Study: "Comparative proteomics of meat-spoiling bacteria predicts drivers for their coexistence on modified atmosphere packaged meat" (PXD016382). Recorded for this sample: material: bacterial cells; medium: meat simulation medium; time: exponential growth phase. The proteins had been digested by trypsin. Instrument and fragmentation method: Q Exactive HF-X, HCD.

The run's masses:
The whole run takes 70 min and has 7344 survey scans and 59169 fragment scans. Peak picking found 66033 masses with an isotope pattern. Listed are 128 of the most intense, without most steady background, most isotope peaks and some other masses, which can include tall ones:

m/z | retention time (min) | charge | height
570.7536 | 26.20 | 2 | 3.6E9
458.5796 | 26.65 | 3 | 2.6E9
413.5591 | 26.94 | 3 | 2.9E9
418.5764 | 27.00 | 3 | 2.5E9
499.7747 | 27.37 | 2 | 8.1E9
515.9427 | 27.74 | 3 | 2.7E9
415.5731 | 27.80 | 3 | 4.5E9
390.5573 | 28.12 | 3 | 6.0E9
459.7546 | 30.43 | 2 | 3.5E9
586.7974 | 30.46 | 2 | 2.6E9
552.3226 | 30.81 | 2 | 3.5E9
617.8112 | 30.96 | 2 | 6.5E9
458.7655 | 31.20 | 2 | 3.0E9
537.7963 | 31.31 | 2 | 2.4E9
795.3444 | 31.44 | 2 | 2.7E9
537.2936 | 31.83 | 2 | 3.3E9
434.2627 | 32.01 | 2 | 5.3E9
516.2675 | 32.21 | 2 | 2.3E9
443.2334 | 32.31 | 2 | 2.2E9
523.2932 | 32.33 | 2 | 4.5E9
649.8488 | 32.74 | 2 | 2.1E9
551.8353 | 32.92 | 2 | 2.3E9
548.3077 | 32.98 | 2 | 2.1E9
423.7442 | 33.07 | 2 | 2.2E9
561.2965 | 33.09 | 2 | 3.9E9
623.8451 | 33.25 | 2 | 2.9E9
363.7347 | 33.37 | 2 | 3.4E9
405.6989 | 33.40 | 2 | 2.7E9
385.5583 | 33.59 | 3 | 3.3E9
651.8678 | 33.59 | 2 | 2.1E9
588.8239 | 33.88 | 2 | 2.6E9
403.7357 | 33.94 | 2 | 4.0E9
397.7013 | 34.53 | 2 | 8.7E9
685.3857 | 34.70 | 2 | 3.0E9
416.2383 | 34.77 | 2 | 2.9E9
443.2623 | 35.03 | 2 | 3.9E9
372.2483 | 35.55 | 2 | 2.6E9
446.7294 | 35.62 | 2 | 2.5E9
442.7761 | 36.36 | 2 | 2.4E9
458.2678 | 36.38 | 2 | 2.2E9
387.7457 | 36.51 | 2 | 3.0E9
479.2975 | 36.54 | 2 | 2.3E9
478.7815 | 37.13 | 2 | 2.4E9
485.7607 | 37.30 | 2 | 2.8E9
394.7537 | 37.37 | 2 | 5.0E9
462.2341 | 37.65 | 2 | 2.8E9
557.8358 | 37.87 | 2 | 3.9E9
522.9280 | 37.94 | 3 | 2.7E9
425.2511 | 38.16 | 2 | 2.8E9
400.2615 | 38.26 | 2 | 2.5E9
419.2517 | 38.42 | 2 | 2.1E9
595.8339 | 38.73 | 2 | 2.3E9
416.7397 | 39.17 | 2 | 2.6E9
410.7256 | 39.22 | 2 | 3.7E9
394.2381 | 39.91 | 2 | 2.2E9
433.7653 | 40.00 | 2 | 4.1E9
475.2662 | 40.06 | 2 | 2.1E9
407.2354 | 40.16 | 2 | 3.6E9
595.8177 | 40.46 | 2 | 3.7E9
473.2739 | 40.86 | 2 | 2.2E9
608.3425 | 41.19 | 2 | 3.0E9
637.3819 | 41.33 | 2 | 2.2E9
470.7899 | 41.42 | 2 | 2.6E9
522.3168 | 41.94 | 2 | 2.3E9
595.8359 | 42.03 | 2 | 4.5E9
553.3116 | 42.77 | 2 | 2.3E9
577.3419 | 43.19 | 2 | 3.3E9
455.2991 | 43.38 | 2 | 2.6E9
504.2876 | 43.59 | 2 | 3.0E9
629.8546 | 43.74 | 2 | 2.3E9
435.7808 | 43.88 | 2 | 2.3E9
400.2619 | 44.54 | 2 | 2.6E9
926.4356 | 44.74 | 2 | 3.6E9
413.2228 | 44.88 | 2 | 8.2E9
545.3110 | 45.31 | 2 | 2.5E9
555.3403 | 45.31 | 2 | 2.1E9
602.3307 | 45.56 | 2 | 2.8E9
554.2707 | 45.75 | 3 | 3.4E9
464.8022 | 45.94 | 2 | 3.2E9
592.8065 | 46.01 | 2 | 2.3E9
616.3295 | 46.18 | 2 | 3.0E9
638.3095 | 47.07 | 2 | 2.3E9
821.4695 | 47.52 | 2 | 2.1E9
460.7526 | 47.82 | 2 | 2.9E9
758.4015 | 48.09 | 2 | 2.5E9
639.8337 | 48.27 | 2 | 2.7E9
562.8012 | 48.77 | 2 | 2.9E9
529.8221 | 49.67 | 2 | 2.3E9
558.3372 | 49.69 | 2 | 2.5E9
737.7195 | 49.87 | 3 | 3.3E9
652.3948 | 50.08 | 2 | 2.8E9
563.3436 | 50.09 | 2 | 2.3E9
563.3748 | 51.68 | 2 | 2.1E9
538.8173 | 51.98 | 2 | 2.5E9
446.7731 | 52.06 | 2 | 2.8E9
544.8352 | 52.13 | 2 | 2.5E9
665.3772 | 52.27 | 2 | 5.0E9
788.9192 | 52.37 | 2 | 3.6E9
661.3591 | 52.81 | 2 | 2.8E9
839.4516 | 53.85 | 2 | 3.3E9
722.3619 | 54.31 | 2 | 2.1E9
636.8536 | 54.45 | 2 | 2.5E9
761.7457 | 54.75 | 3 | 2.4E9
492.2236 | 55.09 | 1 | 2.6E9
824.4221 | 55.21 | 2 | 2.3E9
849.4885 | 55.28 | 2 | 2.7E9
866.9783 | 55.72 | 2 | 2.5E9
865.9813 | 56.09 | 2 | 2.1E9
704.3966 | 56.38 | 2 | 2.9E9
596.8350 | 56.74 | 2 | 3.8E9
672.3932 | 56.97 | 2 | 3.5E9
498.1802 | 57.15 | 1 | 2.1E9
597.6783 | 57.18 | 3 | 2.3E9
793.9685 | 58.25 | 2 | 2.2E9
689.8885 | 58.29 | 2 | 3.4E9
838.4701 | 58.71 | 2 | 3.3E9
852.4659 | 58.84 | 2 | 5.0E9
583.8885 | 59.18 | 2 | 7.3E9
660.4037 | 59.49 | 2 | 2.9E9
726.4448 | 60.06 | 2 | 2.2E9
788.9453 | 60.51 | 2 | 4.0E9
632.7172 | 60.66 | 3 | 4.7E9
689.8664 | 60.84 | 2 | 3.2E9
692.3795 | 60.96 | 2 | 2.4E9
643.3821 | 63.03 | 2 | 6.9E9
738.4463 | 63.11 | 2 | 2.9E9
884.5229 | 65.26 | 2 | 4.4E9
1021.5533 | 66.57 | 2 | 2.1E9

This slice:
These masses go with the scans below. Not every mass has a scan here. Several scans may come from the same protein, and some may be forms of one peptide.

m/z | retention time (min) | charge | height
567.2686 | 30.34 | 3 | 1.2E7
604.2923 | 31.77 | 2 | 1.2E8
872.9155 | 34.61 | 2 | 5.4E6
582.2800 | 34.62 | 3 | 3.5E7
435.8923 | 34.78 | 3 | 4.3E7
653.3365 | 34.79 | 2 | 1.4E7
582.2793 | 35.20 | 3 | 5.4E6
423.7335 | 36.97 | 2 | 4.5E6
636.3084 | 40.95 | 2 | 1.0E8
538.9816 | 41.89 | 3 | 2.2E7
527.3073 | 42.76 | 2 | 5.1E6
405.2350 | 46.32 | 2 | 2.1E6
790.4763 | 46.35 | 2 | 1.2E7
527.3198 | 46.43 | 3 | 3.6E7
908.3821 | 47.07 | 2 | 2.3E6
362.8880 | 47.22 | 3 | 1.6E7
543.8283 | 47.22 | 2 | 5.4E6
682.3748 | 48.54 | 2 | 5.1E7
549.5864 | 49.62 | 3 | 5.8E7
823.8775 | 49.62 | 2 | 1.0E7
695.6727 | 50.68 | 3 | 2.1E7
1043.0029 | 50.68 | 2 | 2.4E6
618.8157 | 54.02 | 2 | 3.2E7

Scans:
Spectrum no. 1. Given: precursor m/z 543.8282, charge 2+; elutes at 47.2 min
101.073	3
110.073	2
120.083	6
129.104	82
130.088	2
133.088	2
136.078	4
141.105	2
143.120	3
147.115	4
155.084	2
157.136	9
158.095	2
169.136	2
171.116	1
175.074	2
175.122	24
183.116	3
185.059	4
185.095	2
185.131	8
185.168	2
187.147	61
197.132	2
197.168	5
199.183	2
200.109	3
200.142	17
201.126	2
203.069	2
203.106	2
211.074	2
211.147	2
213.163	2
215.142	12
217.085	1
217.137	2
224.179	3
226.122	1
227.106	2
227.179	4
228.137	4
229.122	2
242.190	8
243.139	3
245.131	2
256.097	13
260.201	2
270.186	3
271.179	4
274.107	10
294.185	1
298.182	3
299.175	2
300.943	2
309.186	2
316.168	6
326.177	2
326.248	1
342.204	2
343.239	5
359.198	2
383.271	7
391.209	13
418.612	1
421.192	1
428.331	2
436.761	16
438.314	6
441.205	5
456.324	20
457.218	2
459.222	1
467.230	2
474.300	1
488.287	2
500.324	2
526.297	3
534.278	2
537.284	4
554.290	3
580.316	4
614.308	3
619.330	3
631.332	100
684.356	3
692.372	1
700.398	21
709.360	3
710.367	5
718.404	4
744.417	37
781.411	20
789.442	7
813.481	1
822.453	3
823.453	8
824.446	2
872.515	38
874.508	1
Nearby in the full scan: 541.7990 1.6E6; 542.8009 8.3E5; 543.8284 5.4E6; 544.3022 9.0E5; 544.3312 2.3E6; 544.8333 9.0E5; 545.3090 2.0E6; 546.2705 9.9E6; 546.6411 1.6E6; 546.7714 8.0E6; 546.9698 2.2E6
Top hit: TIKLPLMDR
Probability: 0.99
Source protein: Valine--tRNA ligase (valS, A0A291C1F8)
Annotated peaks: 158.095 = y1-NH3; 175.122 = y1; 187.147 = a2; 197.132 = b2-H2O; 211.147 = LP internal; 215.142 = b2; 242.190 = IK internal; 316.168 = y5++; 343.239 = b3; 421.192 = y3; 428.331 = a4; 436.761 = y7++; 438.314 = b4-H2O; 456.324 = b4; 457.218 = PLMD internal; 534.278 = y4; 614.308 = y5-NH3; 631.332 = y5; 744.417 = y6; 872.515 = y7

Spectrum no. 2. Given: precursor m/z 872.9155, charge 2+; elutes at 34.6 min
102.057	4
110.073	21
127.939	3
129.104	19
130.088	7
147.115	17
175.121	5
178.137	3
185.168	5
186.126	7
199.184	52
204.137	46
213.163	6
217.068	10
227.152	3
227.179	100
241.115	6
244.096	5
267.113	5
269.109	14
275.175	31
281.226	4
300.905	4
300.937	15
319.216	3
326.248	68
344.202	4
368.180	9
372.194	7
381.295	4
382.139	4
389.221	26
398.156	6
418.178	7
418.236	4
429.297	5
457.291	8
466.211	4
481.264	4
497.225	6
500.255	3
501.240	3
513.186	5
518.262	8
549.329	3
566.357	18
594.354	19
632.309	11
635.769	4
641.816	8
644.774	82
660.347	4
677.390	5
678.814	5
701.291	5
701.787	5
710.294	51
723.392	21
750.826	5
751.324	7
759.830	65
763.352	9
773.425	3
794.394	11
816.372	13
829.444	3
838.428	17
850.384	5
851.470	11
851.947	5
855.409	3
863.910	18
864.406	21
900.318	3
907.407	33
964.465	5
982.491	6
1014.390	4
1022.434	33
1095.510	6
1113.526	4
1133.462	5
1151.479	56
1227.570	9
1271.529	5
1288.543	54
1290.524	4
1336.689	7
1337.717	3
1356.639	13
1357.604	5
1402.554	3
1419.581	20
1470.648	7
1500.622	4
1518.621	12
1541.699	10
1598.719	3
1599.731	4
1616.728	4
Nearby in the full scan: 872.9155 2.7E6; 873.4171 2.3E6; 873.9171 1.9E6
Top hit: IIVMHEDGSMNENAGK
Probability: 0.99
Source protein: Valine--tRNA ligase (valS, A0A291C1F8)
Annotated peaks: 102.057 = imm. E; 110.073 = imm. H; 129.104 = y1-H2O; 130.088 = y1-NH3; 147.115 = y1; 185.168 = IV-CO internal; 186.126 = y2-H2O; 199.184 = a2; 204.137 = y2; 213.163 = IV internal; 227.179 = b2; 241.115 = MH-CO internal; 244.096 = NE internal; 267.113 = HE internal; 269.109 = MH internal; 275.175 = y3; 326.248 = b3; 344.202 = IVM internal; 368.180 = VMH internal; 372.194 = y4-NH3; 382.139 = HED internal; 389.221 = y4; 398.156 = MHE internal; 429.297 = a4; 457.291 = b4; 481.264 = IVMH internal; 497.225 = VMHE internal; 500.255 = y5-H2O; 501.240 = y5-NH3; 513.186 = MHED internal; 518.262 = y5; 566.357 = a5; 594.354 = b5; 632.309 = y6; 635.769 = y12-H2O++; 644.774 = y12++; 678.814 = b12++; 701.291 = y13-H2O++; 701.787 = y13-NH3++; 710.294 = y13++; 723.392 = b6; 750.826 = y14-H2O++; 751.324 = y14-NH3++; 759.830 = y14++; 763.352 = y7; 816.372 = y15++; 838.428 = b7; 850.384 = y8; 863.910 = p-H2O++; 864.406 = p-NH3++; 907.407 = y9; 964.465 = b9-H2O; 1022.434 = y10; 1095.510 = b10-H2O; 1113.526 = b10; 1133.462 = y11-H2O; 1151.479 = y11; 1227.570 = b11; 1288.543 = y12; 1402.554 = y13-NH3; 1419.581 = y13; 1470.648 = b13; 1541.699 = b14; 1598.719 = b15; 1599.731 = b15 isotope

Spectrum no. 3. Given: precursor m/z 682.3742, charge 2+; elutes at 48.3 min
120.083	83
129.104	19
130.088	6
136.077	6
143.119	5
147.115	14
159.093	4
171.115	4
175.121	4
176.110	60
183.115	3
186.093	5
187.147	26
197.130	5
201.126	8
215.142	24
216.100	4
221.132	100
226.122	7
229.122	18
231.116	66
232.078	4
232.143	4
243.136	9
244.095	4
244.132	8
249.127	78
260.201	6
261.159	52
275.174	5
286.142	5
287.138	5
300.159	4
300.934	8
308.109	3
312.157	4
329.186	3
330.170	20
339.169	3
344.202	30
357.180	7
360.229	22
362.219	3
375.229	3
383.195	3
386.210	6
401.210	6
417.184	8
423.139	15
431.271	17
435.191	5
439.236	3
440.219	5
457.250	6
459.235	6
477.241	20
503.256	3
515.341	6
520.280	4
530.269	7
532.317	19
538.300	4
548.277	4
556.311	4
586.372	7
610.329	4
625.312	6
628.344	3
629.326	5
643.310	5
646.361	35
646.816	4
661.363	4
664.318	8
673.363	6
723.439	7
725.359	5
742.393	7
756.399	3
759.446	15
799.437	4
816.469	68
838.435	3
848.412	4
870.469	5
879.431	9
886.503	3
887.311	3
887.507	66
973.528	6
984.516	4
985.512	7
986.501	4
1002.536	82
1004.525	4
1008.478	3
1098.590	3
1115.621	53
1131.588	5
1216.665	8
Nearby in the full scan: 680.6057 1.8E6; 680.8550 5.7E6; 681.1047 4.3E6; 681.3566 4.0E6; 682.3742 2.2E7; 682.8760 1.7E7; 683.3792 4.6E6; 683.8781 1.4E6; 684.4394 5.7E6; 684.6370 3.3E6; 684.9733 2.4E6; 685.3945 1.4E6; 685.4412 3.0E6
Top hit: FTLDAGLNTAVNK
Probability: 0.99
Source protein: Valine--tRNA ligase (valS, A0A291C1F8)
Annotated peaks: 120.083 = imm. F; 129.104 = y1-H2O; 130.088 = y1-NH3; 143.119 = GL-CO internal; 147.115 = y1; 171.115 = GL internal; 187.147 = TL-CO internal; 197.130 = TL-H2O internal; 201.126 = LD-CO internal; 215.142 = TL internal; 216.100 = NT internal; 221.132 = a2; 229.122 = LD internal; 231.116 = b2-H2O; 244.095 = DAG internal; 244.132 = y2-NH3; 249.127 = b2; 261.159 = y2; 287.138 = NTA internal; 300.159 = LDA internal; 312.157 = TLD-H2O internal; 329.186 = LNT internal; 330.170 = TLD internal; 344.202 = b3-H2O; 357.180 = LDAG internal; 360.229 = y3; 386.210 = GLNT internal; 401.210 = TLDA internal; 431.271 = y4; 459.235 = b4-H2O; 477.241 = b4; 520.280 = a5; 530.269 = b5-H2O; 532.317 = y5; 548.277 = b5; 628.344 = y6-H2O; 646.361 = y6; 673.363 = p-H2O++; 759.446 = y7; 799.437 = y8-NH3; 816.469 = y8; 887.507 = y9; 984.516 = y10-H2O; 985.512 = y10-NH3; 986.501 = b10-H2O; 1002.536 = y10; 1004.525 = b10; 1098.590 = y11-NH3; 1115.621 = y11; 1216.665 = y12

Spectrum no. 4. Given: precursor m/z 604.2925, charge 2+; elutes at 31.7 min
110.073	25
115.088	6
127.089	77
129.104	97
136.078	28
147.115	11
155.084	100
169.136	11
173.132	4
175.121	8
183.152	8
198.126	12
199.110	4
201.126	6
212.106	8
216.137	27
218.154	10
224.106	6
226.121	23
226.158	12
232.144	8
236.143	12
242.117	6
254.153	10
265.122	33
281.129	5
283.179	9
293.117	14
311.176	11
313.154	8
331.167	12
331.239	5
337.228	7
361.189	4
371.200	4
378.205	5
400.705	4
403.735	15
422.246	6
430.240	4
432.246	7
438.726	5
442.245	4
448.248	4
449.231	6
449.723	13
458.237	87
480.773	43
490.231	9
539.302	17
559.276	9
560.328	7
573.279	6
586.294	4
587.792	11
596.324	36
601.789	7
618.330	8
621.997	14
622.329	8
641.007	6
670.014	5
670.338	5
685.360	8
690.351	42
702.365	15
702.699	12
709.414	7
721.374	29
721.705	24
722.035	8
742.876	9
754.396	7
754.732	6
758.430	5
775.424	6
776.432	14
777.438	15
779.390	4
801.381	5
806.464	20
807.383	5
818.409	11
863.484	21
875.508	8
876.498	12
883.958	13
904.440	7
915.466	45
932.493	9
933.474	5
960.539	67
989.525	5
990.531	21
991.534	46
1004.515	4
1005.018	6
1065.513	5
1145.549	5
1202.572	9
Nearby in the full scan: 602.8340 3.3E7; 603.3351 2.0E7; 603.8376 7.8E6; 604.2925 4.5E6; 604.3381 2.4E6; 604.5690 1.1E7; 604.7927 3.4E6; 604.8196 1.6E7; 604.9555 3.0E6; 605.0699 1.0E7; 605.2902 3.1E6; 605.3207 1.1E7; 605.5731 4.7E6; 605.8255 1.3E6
Top hit: YEPQSIEEGR
Probability: 0.99
Source protein: Valine--tRNA ligase (valS, A0A291C1F8)
Annotated peaks: 136.078 = imm. Y; 175.121 = y1; 232.144 = y2; 265.122 = a2; 293.117 = b2; 313.154 = PQS internal; 361.189 = y3; 400.705 = y7-H2O++; 449.231 = y8-H2O++; 449.723 = y8-NH3++; 458.237 = y8++; 490.231 = y4; 586.294 = y5-NH3; 690.351 = y6; 801.381 = y7-NH3; 818.409 = y7; 915.466 = y8

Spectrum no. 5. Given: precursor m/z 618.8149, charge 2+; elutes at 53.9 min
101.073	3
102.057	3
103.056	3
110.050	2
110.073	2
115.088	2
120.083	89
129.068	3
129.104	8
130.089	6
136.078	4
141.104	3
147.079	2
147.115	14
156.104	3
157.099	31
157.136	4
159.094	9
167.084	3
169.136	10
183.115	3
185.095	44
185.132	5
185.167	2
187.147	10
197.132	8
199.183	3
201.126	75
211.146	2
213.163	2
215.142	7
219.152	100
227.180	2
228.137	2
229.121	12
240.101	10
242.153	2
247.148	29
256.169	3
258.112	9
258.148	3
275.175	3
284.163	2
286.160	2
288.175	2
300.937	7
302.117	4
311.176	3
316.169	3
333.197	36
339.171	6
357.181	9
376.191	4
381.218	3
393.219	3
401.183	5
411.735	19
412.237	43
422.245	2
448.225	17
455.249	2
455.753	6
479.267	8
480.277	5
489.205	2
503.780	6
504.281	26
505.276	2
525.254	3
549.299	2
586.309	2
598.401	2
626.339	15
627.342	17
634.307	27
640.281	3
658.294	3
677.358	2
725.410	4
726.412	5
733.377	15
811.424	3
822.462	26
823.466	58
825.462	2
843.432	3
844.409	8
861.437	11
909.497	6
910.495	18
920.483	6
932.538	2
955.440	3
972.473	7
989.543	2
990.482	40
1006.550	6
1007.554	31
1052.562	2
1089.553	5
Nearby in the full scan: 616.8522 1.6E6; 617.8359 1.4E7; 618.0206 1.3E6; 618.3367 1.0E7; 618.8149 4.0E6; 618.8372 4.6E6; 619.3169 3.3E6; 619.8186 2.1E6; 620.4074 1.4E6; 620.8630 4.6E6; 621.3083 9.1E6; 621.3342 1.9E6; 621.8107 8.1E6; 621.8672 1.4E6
Top hit: FVEQVWDWK
Probability: 0.99
Source protein: Valine--tRNA ligase (valS, A0A291C1F8)
Annotated peaks: 101.073 = imm. Q; 102.057 = imm. E; 120.083 = imm. F; 129.104 = y1-H2O; 130.089 = y1-NH3; 147.115 = y1; 159.094 = imm. W; 219.152 = a2; 247.148 = b2; 316.169 = y2-NH3; 333.197 = y2; 339.171 = VEQ-H2O internal; 357.181 = VEQ internal; 376.191 = b3; 448.225 = y3; 634.307 = y4; 733.377 = y5; 843.432 = y6-H2O; 844.409 = y6-NH3; 861.437 = y6; 972.473 = y7-H2O; 990.482 = y7; 1089.553 = y8
Likely interfering peptide: DIPSPVFGFQK, charge 2, m/z 617.84; its peaks: 229.121 = b2; 275.175 = y2; 422.245 = y3; 479.267 = y4; 626.339 = y5; 725.410 = y6; 822.462 = y7; 909.497 = y8; 1006.550 = y9

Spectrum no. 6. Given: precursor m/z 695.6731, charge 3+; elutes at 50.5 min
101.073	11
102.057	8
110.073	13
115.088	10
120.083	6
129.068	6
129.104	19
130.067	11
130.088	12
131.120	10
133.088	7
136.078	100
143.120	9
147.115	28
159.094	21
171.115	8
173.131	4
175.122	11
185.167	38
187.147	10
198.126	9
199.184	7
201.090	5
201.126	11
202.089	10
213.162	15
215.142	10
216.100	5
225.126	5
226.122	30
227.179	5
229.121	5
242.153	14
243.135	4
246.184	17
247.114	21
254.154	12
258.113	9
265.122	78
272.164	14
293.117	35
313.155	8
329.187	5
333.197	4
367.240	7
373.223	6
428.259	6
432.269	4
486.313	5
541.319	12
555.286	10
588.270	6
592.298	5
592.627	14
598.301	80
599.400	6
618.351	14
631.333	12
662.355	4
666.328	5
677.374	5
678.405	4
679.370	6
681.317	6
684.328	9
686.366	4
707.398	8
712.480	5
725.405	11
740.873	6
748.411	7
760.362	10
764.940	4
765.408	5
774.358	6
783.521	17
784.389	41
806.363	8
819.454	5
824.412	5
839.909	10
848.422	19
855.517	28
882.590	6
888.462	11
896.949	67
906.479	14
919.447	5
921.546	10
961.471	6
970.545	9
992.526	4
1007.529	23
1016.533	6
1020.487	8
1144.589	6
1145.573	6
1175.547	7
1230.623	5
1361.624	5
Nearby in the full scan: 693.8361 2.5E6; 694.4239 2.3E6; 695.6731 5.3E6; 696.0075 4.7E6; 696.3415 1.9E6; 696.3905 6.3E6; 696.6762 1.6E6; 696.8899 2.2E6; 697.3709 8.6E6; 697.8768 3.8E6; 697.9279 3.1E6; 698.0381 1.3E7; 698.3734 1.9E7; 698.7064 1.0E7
Top hit: YEPQSIEEGRYDWWVK
Probability: 0.99
Source protein: Valine--tRNA ligase (valS, A0A291C1F8)
Annotated peaks: 101.073 = imm. Q; 102.057 = imm. E; 129.104 = y1-H2O; 130.088 = y1-NH3; 136.078 = imm. Y; 147.115 = y1; 159.094 = imm. W; 246.184 = y2; 265.122 = a2; 293.117 = b2; 313.155 = PQS internal; 329.187 = QSI internal; 432.269 = y3; 555.286 = y8++; 598.301 = y14+++; 618.351 = y4; 684.328 = y10++; 740.873 = y11++; 784.389 = y12++; 839.909 = y13-NH3++; 848.422 = y13++; 896.949 = y14++; 961.471 = y15++
Likely interfering peptide: LVEGATNNSNTDHAGLYHVAILLPTR, charge 4, m/z 694.87; its peaks: 175.122 = y1; 213.162 = b2; 373.223 = y3; 486.313 = y4; 712.480 = y6; 783.521 = y7; 882.590 = y8

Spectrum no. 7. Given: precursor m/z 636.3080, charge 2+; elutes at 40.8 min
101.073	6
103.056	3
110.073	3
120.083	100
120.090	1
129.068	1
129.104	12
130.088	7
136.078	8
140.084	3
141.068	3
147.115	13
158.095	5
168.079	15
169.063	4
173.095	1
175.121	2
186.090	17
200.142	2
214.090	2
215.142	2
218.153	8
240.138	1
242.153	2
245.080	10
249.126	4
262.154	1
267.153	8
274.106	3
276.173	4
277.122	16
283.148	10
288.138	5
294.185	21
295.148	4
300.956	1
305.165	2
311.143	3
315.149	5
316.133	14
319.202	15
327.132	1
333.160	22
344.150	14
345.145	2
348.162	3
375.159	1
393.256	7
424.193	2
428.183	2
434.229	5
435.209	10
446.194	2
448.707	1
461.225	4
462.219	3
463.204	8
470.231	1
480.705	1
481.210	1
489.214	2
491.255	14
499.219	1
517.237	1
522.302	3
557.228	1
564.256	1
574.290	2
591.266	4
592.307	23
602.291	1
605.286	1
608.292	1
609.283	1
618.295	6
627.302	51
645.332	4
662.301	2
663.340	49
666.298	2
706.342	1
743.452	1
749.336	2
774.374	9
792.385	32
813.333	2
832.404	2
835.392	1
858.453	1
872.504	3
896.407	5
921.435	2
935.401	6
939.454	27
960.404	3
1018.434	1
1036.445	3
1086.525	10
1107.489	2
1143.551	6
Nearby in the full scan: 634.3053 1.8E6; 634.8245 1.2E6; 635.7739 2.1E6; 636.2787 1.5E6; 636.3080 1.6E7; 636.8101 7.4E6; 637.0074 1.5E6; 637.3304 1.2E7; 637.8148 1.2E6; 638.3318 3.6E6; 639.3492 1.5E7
Top hit: QGFFEATGDTAK
Probability: 0.99
Source protein: Valine--tRNA ligase (valS, A0A291C1F8)
Annotated peaks: 101.073 = a1; 120.083 = imm. F; 129.104 = y1-H2O; 130.088 = y1-NH3; 147.115 = y1; 158.095 = a2; 168.079 = b2-H2O; 169.063 = b2-NH3; 173.095 = AT internal; 186.090 = b2; 200.142 = y2-H2O; 218.153 = y2; 249.126 = FE-CO internal; 267.153 = FF-CO internal; 274.106 = TGD internal; 277.122 = FE internal; 288.138 = y6-NH3++; 295.148 = FF internal; 305.165 = a3; 315.149 = b3-H2O; 316.133 = b3-NH3; 319.202 = y3; 333.160 = b3; 345.145 = ATGD internal; 348.162 = FEA internal; 375.159 = TGDT internal; 424.193 = FFE internal; 434.229 = y4; 461.225 = y9-H2O++; 462.219 = b4-H2O; 463.204 = b4-NH3; 470.231 = y9++; 491.255 = y5; 574.290 = y6-H2O; 591.266 = b5-H2O; 592.307 = y6; 627.302 = p-H2O++; 645.332 = y7-H2O; 662.301 = b6-H2O; 663.340 = y7; 774.374 = y8-H2O; 792.385 = y8; 921.435 = y9-H2O; 935.401 = b9-H2O; 939.454 = y9; 1036.445 = b10-H2O; 1086.525 = y10; 1107.489 = b11-H2O; 1143.551 = y11

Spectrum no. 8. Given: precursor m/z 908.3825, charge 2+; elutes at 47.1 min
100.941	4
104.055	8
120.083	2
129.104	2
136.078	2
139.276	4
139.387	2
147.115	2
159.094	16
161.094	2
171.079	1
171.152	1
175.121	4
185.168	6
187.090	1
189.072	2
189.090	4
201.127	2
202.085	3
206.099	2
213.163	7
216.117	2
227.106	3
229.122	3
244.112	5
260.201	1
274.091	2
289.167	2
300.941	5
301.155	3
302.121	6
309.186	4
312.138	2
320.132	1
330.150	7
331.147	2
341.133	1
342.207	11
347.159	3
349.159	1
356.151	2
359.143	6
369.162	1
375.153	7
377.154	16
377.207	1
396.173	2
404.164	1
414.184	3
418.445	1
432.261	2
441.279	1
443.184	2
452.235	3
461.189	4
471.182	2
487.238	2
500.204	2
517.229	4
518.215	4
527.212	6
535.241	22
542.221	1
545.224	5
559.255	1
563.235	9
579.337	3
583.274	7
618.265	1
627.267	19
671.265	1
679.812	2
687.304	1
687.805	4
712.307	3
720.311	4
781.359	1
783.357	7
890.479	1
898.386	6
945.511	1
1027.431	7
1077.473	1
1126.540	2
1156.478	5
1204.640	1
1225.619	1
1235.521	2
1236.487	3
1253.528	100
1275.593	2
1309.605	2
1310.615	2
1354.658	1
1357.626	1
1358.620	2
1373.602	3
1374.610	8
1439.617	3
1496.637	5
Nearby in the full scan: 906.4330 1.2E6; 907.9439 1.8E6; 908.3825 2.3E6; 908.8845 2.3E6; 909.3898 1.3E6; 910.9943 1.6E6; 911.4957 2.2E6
Top hit: STMGWPEEDAEMYNR
Probability: 0.99
Source protein: Valine--tRNA ligase (valS, A0A291C1F8)
Annotated peaks: 104.055 = imm. M; 136.078 = imm. Y; 159.094 = imm. W; 161.094 = a2; 171.079 = b2-H2O; 175.121 = y1; 189.072 = MG internal; 189.090 = b2; 216.117 = GW-CO internal; 227.106 = PE internal; 244.112 = GW internal; 289.167 = y2; 302.121 = b3-H2O; 320.132 = b3; 349.159 = a4; 356.151 = PEE internal; 359.143 = b4-H2O; 375.153 = MGW internal; 377.154 = b4; 452.235 = y3; 471.182 = PEED internal; 535.241 = a5; 542.221 = PEEDA internal; 545.224 = b5-H2O; 563.235 = b5; 583.274 = y4; 618.265 = y10-H2O++; 627.267 = y10++; 671.265 = PEEDAE internal; 720.311 = y11++; 783.357 = y6; 898.386 = y7; 1027.431 = y8; 1156.478 = y9; 1235.521 = y10-H2O; 1253.528 = y10; 1439.617 = y11; 1496.637 = y12

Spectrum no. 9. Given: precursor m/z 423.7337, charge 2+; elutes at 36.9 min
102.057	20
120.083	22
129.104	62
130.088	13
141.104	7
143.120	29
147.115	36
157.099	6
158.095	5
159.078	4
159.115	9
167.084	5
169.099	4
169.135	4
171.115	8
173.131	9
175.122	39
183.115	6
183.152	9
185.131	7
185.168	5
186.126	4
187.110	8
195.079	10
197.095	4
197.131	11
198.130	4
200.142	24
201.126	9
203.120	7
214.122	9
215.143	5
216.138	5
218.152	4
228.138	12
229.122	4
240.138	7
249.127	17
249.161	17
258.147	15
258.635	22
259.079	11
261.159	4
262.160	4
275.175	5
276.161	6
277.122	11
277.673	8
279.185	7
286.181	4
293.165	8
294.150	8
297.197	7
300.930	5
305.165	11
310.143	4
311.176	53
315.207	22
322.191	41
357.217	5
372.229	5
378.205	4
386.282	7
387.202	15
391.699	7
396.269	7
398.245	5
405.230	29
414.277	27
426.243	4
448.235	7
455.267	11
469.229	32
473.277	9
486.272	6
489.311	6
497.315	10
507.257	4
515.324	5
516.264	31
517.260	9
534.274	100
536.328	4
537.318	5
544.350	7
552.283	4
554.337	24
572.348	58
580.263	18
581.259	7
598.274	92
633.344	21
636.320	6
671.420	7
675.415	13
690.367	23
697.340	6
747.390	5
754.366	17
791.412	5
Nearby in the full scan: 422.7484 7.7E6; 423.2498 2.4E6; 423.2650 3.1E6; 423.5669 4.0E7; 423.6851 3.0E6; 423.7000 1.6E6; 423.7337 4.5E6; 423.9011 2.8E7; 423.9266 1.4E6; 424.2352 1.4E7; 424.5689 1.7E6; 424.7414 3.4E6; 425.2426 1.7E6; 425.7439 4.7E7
Top hit: VNFVPDR
Probability: 0.90
Source protein: Valine--tRNA ligase (valS, A0A291C1F8)
Annotated peaks: 120.083 = imm. F; 158.095 = y1-NH3; 175.122 = y1; 186.126 = a2; 197.095 = b2-NH3; 214.122 = b2; 387.202 = y3; 486.272 = y4; 633.344 = y5; 747.390 = y6
Likely interfering peptide: KSVVTGVEM[+15.9949]FR, charge 3, m/z 423.57; its peaks: 216.138 = b2; 315.207 = b3; 322.191 = y2; 414.277 = b4; 469.229 = y3; 515.324 = b5; 572.348 = b6; 598.274 = y4; 671.420 = b7; 697.340 = y5; 754.366 = y6

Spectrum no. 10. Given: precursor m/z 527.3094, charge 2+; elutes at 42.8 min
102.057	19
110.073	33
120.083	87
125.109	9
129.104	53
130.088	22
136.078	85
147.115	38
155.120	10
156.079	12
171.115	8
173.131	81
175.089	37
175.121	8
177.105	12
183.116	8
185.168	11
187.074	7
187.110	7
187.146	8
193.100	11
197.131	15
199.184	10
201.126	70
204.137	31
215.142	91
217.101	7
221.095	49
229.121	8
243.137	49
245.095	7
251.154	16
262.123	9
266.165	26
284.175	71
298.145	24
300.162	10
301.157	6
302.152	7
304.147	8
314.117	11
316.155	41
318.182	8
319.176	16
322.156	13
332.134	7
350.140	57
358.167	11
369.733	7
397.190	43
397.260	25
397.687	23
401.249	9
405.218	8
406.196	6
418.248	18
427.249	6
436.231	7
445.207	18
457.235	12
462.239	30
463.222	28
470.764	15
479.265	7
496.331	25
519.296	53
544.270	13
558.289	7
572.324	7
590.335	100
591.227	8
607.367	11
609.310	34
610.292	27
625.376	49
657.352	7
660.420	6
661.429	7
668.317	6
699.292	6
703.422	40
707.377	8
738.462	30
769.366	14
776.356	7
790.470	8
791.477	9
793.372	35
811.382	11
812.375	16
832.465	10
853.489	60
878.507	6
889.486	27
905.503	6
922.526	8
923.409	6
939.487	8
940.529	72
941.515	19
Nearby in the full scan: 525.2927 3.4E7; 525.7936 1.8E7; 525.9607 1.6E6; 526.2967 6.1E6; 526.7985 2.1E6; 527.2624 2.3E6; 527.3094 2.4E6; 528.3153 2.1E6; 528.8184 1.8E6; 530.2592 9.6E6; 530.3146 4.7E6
Top hit: LSDIEVIHK
Probability: 0.99
Source protein: Valine--tRNA ligase (valS, A0A291C1F8)
Annotated peaks: 102.057 = imm. E; 110.073 = imm. H; 129.104 = y1-H2O; 130.088 = y1-NH3; 147.115 = y1; 173.131 = a2; 183.116 = b2-H2O; 201.126 = b2; 266.165 = y2-H2O; 284.175 = y2; 298.145 = b3-H2O; 316.155 = b3; 358.167 = DIE internal; 369.733 = y6++; 397.260 = y3; 427.249 = y7++; 457.235 = DIEV internal; 470.764 = y8++; 479.265 = EVIH internal; 496.331 = y4; 558.289 = b5; 607.367 = y5-H2O; 625.376 = y5; 657.352 = b6; 738.462 = y6; 853.489 = y7; 889.486 = b8-H2O; 940.529 = y8

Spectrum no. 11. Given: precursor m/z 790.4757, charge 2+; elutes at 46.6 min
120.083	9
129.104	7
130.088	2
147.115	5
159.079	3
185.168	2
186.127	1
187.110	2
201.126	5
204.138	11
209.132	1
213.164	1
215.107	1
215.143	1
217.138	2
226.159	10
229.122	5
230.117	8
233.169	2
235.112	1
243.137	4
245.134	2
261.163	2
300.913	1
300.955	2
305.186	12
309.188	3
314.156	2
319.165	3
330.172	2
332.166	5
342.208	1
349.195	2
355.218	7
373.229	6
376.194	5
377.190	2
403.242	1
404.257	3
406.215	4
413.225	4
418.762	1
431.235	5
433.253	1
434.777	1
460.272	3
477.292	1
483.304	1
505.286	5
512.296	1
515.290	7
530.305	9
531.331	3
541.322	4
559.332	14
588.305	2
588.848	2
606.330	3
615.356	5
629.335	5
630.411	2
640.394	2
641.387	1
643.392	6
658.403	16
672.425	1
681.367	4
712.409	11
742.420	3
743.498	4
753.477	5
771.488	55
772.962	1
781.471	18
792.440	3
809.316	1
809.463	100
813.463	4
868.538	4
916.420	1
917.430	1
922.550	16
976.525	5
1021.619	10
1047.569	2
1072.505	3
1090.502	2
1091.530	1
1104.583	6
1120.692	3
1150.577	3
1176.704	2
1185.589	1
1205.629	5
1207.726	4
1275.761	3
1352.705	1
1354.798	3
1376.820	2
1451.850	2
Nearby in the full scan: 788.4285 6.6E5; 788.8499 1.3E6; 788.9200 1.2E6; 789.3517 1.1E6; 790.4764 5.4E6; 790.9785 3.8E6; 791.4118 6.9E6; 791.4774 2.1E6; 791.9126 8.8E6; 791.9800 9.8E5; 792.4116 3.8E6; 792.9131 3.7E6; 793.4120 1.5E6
Top hit: KPFSVVIPPPNVTGK
Probability: 0.99
Source protein: Valine--tRNA ligase (valS, A0A291C1F8)
Annotated peaks: 120.083 = imm. F; 129.104 = y1-H2O; 130.088 = y1-NH3; 147.115 = y1; 159.079 = TG internal; 185.168 = VI-CO internal; 186.127 = y2-H2O; 187.110 = y2-NH3; 201.126 = VT internal; 204.138 = y2; 209.132 = b2-NH3; 213.164 = VI internal; 217.138 = PF-CO internal; 226.159 = b2; 235.112 = FS internal; 245.134 = PF internal; 305.186 = y3; 314.156 = PFS-H2O internal; 332.166 = PFS internal; 355.218 = b3-H2O; 373.229 = b3; 404.257 = y4; 406.215 = PPPN internal; 431.235 = PFSV internal; 433.253 = FSVV internal; 434.777 = b8++; 483.304 = b9++; 505.286 = PPPNV internal; 530.305 = PFSVV internal; 541.322 = b5-H2O; 559.332 = b5; 588.848 = b11++; 606.330 = PPPNVT internal; 615.356 = y6; 630.411 = a6; 640.394 = b6-H2O; 643.392 = PFSVVI internal; 658.403 = b6; 712.409 = y7; 753.477 = b7-H2O; 771.488 = b7; 781.471 = p-H2O++; 792.440 = y8-NH3; 809.463 = y8; 868.538 = b8; 922.550 = y9; 1021.619 = y10; 1120.692 = y11; 1176.704 = b11; 1207.726 = y12; 1275.761 = b12; 1354.798 = y13; 1376.820 = b13; 1451.850 = y14

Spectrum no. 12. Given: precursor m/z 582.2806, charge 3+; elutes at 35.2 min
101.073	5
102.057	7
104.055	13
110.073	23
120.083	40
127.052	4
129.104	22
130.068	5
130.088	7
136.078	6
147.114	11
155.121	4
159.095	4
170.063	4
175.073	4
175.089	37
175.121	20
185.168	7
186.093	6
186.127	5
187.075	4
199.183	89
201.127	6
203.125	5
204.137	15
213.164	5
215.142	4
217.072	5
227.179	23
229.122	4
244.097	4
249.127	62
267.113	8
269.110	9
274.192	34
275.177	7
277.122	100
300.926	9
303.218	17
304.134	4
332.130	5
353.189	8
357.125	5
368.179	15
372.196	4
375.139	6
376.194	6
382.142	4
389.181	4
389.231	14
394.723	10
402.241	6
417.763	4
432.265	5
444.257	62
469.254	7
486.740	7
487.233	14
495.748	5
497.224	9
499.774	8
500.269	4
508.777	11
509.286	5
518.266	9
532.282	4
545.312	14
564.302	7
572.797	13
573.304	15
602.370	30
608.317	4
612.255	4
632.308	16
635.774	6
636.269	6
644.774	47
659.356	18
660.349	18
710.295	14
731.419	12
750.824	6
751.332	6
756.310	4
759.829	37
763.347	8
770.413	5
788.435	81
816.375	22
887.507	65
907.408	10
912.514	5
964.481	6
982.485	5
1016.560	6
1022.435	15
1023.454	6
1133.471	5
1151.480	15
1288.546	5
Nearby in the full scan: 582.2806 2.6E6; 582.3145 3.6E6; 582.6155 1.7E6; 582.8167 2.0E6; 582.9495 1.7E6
The same neutral mass as scan 2, in a different charge state. The peaks in common include that scan's y9, y10, y11, y12, y12++, y13++, y14++ and y15++.
Top hit: IIVMHEDGSMNENAGK
Probability: 0.99
Source protein: Valine--tRNA ligase (valS, A0A291C1F8)
Annotated peaks: 102.057 = imm. E; 104.055 = imm. M; 110.073 = imm. H; 129.104 = y1-H2O; 130.088 = y1-NH3; 147.114 = y1; 186.127 = y2-H2O; 199.183 = a2; 204.137 = y2; 227.179 = b2; 275.177 = y3; 357.125 = MNE-H2O internal; 368.179 = VMH internal; 372.196 = y4-NH3; 375.139 = MNE internal; 382.142 = HED internal; 497.224 = VMHE internal; 518.266 = y5; 632.308 = y6; 635.774 = y12-H2O++; 644.774 = y12++; 710.295 = y13++; 750.824 = y14-H2O++; 751.332 = y14-H2O++ isotope; 759.829 = y14++; 763.347 = y7; 816.375 = y15++; 907.408 = y9; 982.485 = b9; 1022.435 = y10; 1133.471 = y11-H2O; 1151.480 = y11; 1288.546 = y12

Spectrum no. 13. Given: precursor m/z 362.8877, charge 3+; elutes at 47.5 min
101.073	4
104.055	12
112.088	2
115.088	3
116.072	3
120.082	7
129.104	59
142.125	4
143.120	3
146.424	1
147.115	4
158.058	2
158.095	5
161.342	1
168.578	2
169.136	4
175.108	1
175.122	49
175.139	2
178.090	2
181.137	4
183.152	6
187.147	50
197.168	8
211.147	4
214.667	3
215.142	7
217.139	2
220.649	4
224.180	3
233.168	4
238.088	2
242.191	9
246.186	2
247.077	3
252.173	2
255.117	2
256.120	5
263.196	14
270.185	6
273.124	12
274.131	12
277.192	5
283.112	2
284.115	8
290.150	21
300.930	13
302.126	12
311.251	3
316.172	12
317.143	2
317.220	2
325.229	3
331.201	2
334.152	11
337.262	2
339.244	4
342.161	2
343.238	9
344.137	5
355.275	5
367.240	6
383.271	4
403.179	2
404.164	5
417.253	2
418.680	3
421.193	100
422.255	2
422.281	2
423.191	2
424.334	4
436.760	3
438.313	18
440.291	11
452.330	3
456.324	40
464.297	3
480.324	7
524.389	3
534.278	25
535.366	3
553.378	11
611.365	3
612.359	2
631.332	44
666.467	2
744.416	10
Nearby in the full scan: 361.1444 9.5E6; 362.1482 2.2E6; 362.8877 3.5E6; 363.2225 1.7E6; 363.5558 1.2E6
The same neutral mass as scan 1, in a different charge state and at about the same time. Shared peaks include that scan's b4, y1, y3, y4, y5, y5++, y6 and y7++.
Top hit: TIKLPLMDR
Probability: 0.99
Source protein: Valine--tRNA ligase (valS, A0A291C1F8)
Annotated peaks: 104.055 = imm. M; 112.088 = imm. R-NH3; 158.095 = y1-NH3; 175.122 = y1; 183.152 = LP-CO internal; 187.147 = a2; 211.147 = LP internal; 215.142 = b2; 242.191 = IK internal; 247.077 = MD internal; 273.124 = y2-NH3; 277.192 = b5++; 290.150 = y2; 316.172 = y5++; 325.229 = b3-H2O; 339.244 = KLP internal; 343.238 = b3; 355.275 = IKL internal; 403.179 = y3-H2O; 404.164 = y3-NH3; 421.193 = y3; 436.760 = y7++; 438.313 = b4-H2O; 452.330 = IKLP internal; 456.324 = b4; 534.278 = y4; 535.366 = b5-H2O; 553.378 = b5; 631.332 = y5; 666.467 = b6; 744.416 = y6

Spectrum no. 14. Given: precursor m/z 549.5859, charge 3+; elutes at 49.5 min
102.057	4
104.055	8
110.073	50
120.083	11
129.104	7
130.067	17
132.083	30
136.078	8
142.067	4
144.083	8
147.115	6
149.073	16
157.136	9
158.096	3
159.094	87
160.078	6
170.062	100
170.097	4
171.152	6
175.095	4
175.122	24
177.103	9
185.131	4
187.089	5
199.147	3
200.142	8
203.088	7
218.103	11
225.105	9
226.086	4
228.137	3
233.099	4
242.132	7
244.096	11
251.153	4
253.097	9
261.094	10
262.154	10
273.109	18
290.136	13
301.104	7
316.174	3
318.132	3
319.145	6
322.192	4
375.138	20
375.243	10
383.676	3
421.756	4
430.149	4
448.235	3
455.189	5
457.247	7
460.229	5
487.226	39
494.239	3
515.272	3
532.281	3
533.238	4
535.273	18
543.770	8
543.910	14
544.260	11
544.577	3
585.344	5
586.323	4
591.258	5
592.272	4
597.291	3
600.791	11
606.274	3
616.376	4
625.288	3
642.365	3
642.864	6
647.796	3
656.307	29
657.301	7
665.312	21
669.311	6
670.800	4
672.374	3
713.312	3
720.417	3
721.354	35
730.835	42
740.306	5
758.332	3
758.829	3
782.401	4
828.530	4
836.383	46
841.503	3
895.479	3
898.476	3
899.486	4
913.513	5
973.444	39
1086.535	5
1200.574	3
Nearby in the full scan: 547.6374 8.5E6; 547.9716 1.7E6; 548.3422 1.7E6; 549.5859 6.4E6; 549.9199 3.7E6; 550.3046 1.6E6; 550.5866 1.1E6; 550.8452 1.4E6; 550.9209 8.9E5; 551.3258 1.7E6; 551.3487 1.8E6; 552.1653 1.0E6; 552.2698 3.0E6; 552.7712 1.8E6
Top hit: WMENIHDWC[+57.0215]ISR
Probability: 0.99
Source protein: Valine--tRNA ligase (valS, A0A291C1F8)
Annotated peaks: 102.057 = imm. E; 104.055 = imm. M; 110.073 = imm. H; 158.096 = y1-NH3; 159.094 = imm. W; 175.122 = y1; 200.142 = NI-CO internal; 226.086 = EN-H2O internal; 228.137 = NI internal; 233.099 = ME-CO internal; 244.096 = EN internal; 251.153 = IH internal; 253.097 = HD internal; 261.094 = ME internal; 262.154 = y2; 290.136 = a2; 318.132 = b2; 375.138 = MEN internal; 375.243 = y3; 455.189 = b7-NH3++; 487.226 = y7++; 494.239 = ENIH internal; 535.273 = y4; 543.770 = y8++; 543.910 = p-NH3+++; 592.272 = y9-NH3++; 600.791 = y9++; 656.307 = y10-H2O++; 665.312 = y10++; 721.354 = y5; 730.835 = y11++; 836.383 = y6; 973.444 = y7; 1086.535 = y8; 1200.574 = y9

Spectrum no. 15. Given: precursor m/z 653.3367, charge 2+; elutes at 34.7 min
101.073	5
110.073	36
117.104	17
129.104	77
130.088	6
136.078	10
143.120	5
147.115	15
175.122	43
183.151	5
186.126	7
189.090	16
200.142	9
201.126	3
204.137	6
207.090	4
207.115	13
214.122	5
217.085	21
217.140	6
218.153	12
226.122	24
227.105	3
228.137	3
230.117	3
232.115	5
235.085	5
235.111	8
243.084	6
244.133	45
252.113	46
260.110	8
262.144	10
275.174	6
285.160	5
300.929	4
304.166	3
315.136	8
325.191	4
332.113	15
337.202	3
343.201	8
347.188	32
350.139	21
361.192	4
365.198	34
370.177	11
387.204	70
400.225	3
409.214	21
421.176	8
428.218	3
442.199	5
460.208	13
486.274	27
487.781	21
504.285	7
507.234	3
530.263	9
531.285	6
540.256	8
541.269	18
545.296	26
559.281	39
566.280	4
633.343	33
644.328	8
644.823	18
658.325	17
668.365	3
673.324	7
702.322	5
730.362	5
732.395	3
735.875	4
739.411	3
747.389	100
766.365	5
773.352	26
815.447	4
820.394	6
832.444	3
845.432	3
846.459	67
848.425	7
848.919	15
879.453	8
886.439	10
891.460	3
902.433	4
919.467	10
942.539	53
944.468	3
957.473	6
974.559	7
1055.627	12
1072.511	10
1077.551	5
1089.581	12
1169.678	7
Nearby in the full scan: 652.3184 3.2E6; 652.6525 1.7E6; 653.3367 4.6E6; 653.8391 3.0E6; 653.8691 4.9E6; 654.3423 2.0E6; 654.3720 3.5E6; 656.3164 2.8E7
Relative to scan 9, the neutral mass is about 459.21 Da heavier. Shared peaks include that scan's y1, y3, y4, y5 and y6. Shifted by that mass: scan 9's b2 to 673.324 (b6 here).
Top hit: SEDKVNFVPDR
Probability: 0.99
Source protein: Valine--tRNA ligase (valS, A0A291C1F8)
Annotated peaks: 175.122 = y1; 186.126 = VN-CO internal; 189.090 = a2; 214.122 = VN internal; 217.085 = b2; 244.133 = DK internal; 332.113 = b3; 343.201 = DKV internal; 361.192 = VNF internal; 370.177 = y3-NH3; 387.204 = y3; 442.199 = b4-H2O; 460.208 = b4; 486.274 = y4; 487.781 = y8++; 531.285 = a5; 541.269 = b5-H2O; 545.296 = y9++; 559.281 = b5; 566.280 = b10++; 633.343 = y5; 644.328 = p-H2O++; 644.823 = p-NH3++; 673.324 = b6; 730.362 = y6-NH3; 747.389 = y6; 820.394 = b7; 846.459 = y7; 902.433 = b8-NH3; 919.467 = b8; 974.559 = y8; 1089.581 = y9
Likely interfering peptide: HNIPLVETQAGK, charge 2, m/z 653.87; its peaks: 147.115 = y1; 204.137 = y2; 252.113 = b2; 275.174 = y3; 365.198 = b3; 504.285 = y5; 732.395 = y7; 942.539 = y9; 1055.627 = y10

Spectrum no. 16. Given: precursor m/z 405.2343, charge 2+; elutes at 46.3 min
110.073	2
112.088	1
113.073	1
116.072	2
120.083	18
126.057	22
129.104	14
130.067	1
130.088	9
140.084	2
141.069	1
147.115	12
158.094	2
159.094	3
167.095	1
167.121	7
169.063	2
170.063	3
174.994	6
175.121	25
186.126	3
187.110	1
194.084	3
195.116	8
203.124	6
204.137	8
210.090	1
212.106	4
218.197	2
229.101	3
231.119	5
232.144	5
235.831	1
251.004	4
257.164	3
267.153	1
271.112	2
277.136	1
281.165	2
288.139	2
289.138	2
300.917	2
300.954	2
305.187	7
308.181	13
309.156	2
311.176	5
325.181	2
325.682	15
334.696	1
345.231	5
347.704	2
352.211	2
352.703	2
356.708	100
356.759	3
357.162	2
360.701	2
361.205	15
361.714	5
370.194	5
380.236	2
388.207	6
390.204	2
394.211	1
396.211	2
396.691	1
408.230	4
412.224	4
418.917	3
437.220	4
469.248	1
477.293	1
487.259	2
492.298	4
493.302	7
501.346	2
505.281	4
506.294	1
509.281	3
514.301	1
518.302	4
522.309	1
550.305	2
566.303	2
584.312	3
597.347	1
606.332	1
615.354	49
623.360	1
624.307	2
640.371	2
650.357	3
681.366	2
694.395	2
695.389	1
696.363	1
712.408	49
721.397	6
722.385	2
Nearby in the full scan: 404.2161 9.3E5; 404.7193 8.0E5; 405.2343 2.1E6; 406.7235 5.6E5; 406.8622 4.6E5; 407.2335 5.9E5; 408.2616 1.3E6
Compared with scan 11, this peptide measures about 770.48 Da lighter. The two peak together, so the shorter may have broken off the longer in the ion source. Shared peaks include that scan's y1, y2, y3, y6 and y7. Moved by the same mass: scan 11's b12 to 505.281 (b5 here), b13 to 606.332 (b6 here).
Top hit: PPPNVTGK
Probability: 0.99
Source protein: Valine--tRNA ligase (valS, A0A291C1F8)
Annotated peaks: 129.104 = y1-H2O; 130.088 = y1-NH3; 147.115 = y1; 167.121 = a2; 186.126 = y2-H2O; 187.110 = y2-NH3; 195.116 = b2; 204.137 = y2; 212.106 = PN internal; 305.187 = y3; 308.181 = y6++; 311.176 = PNV internal; 347.704 = y7-H2O++; 356.708 = y7++; 388.207 = b4-H2O; 408.230 = PPNV internal; 412.224 = PNVT internal; 469.248 = PNVTG internal; 505.281 = b5; 509.281 = PPNVT internal; 518.302 = y5; 566.303 = PPNVTG internal; 597.347 = y6-H2O; 606.332 = b6; 615.354 = y6; 694.395 = y7-H2O; 712.408 = y7

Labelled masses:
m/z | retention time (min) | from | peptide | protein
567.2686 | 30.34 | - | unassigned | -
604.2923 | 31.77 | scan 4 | YEPQSIEEGR | valS
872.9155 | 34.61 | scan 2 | IIVMHEDGSMNENAGK | valS
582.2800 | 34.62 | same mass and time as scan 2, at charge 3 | IIVMHEDGSMNENAGK | valS
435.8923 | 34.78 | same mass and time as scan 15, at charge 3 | SEDKVNFVPDR | valS
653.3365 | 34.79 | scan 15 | SEDKVNFVPDR | valS
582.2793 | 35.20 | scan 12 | IIVMHEDGSMNENAGK | valS
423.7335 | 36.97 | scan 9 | VNFVPDR | valS
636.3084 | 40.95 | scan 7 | QGFFEATGDTAK | valS
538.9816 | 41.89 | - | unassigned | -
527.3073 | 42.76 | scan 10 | LSDIEVIHK | valS
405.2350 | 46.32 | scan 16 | PPPNVTGK | valS
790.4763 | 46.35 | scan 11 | KPFSVVIPPPNVTGK | valS
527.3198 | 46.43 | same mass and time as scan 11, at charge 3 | KPFSVVIPPPNVTGK | valS
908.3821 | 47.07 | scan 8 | STMGWPEEDAEMYNR | valS
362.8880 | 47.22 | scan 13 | TIKLPLMDR | valS
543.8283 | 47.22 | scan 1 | TIKLPLMDR | valS
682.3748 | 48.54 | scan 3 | FTLDAGLNTAVNK | valS
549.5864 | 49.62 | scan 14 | WMENIHDWC[+57.0215]ISR | valS
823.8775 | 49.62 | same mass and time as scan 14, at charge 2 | WMENIHDWC[+57.0215]ISR | valS
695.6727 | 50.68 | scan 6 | YEPQSIEEGRYDWWVK | valS
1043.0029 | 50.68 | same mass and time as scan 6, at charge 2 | YEPQSIEEGRYDWWVK | valS
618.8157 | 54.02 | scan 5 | FVEQVWDWK | valS

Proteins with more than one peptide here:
- Scans 1, 2, 3, 4, 5, 6, 7, 8, 9, 10, 11, 12, 13, 14, 15 and 16: 14 peptides of Valine--tRNA ligase (valS, A0A291C1F8). These scans cover residues 12-54, 116-124, 149-161, 189-197, 249-257, 298-313, 381-391, 399-410 and 459-473 of its 879 residues.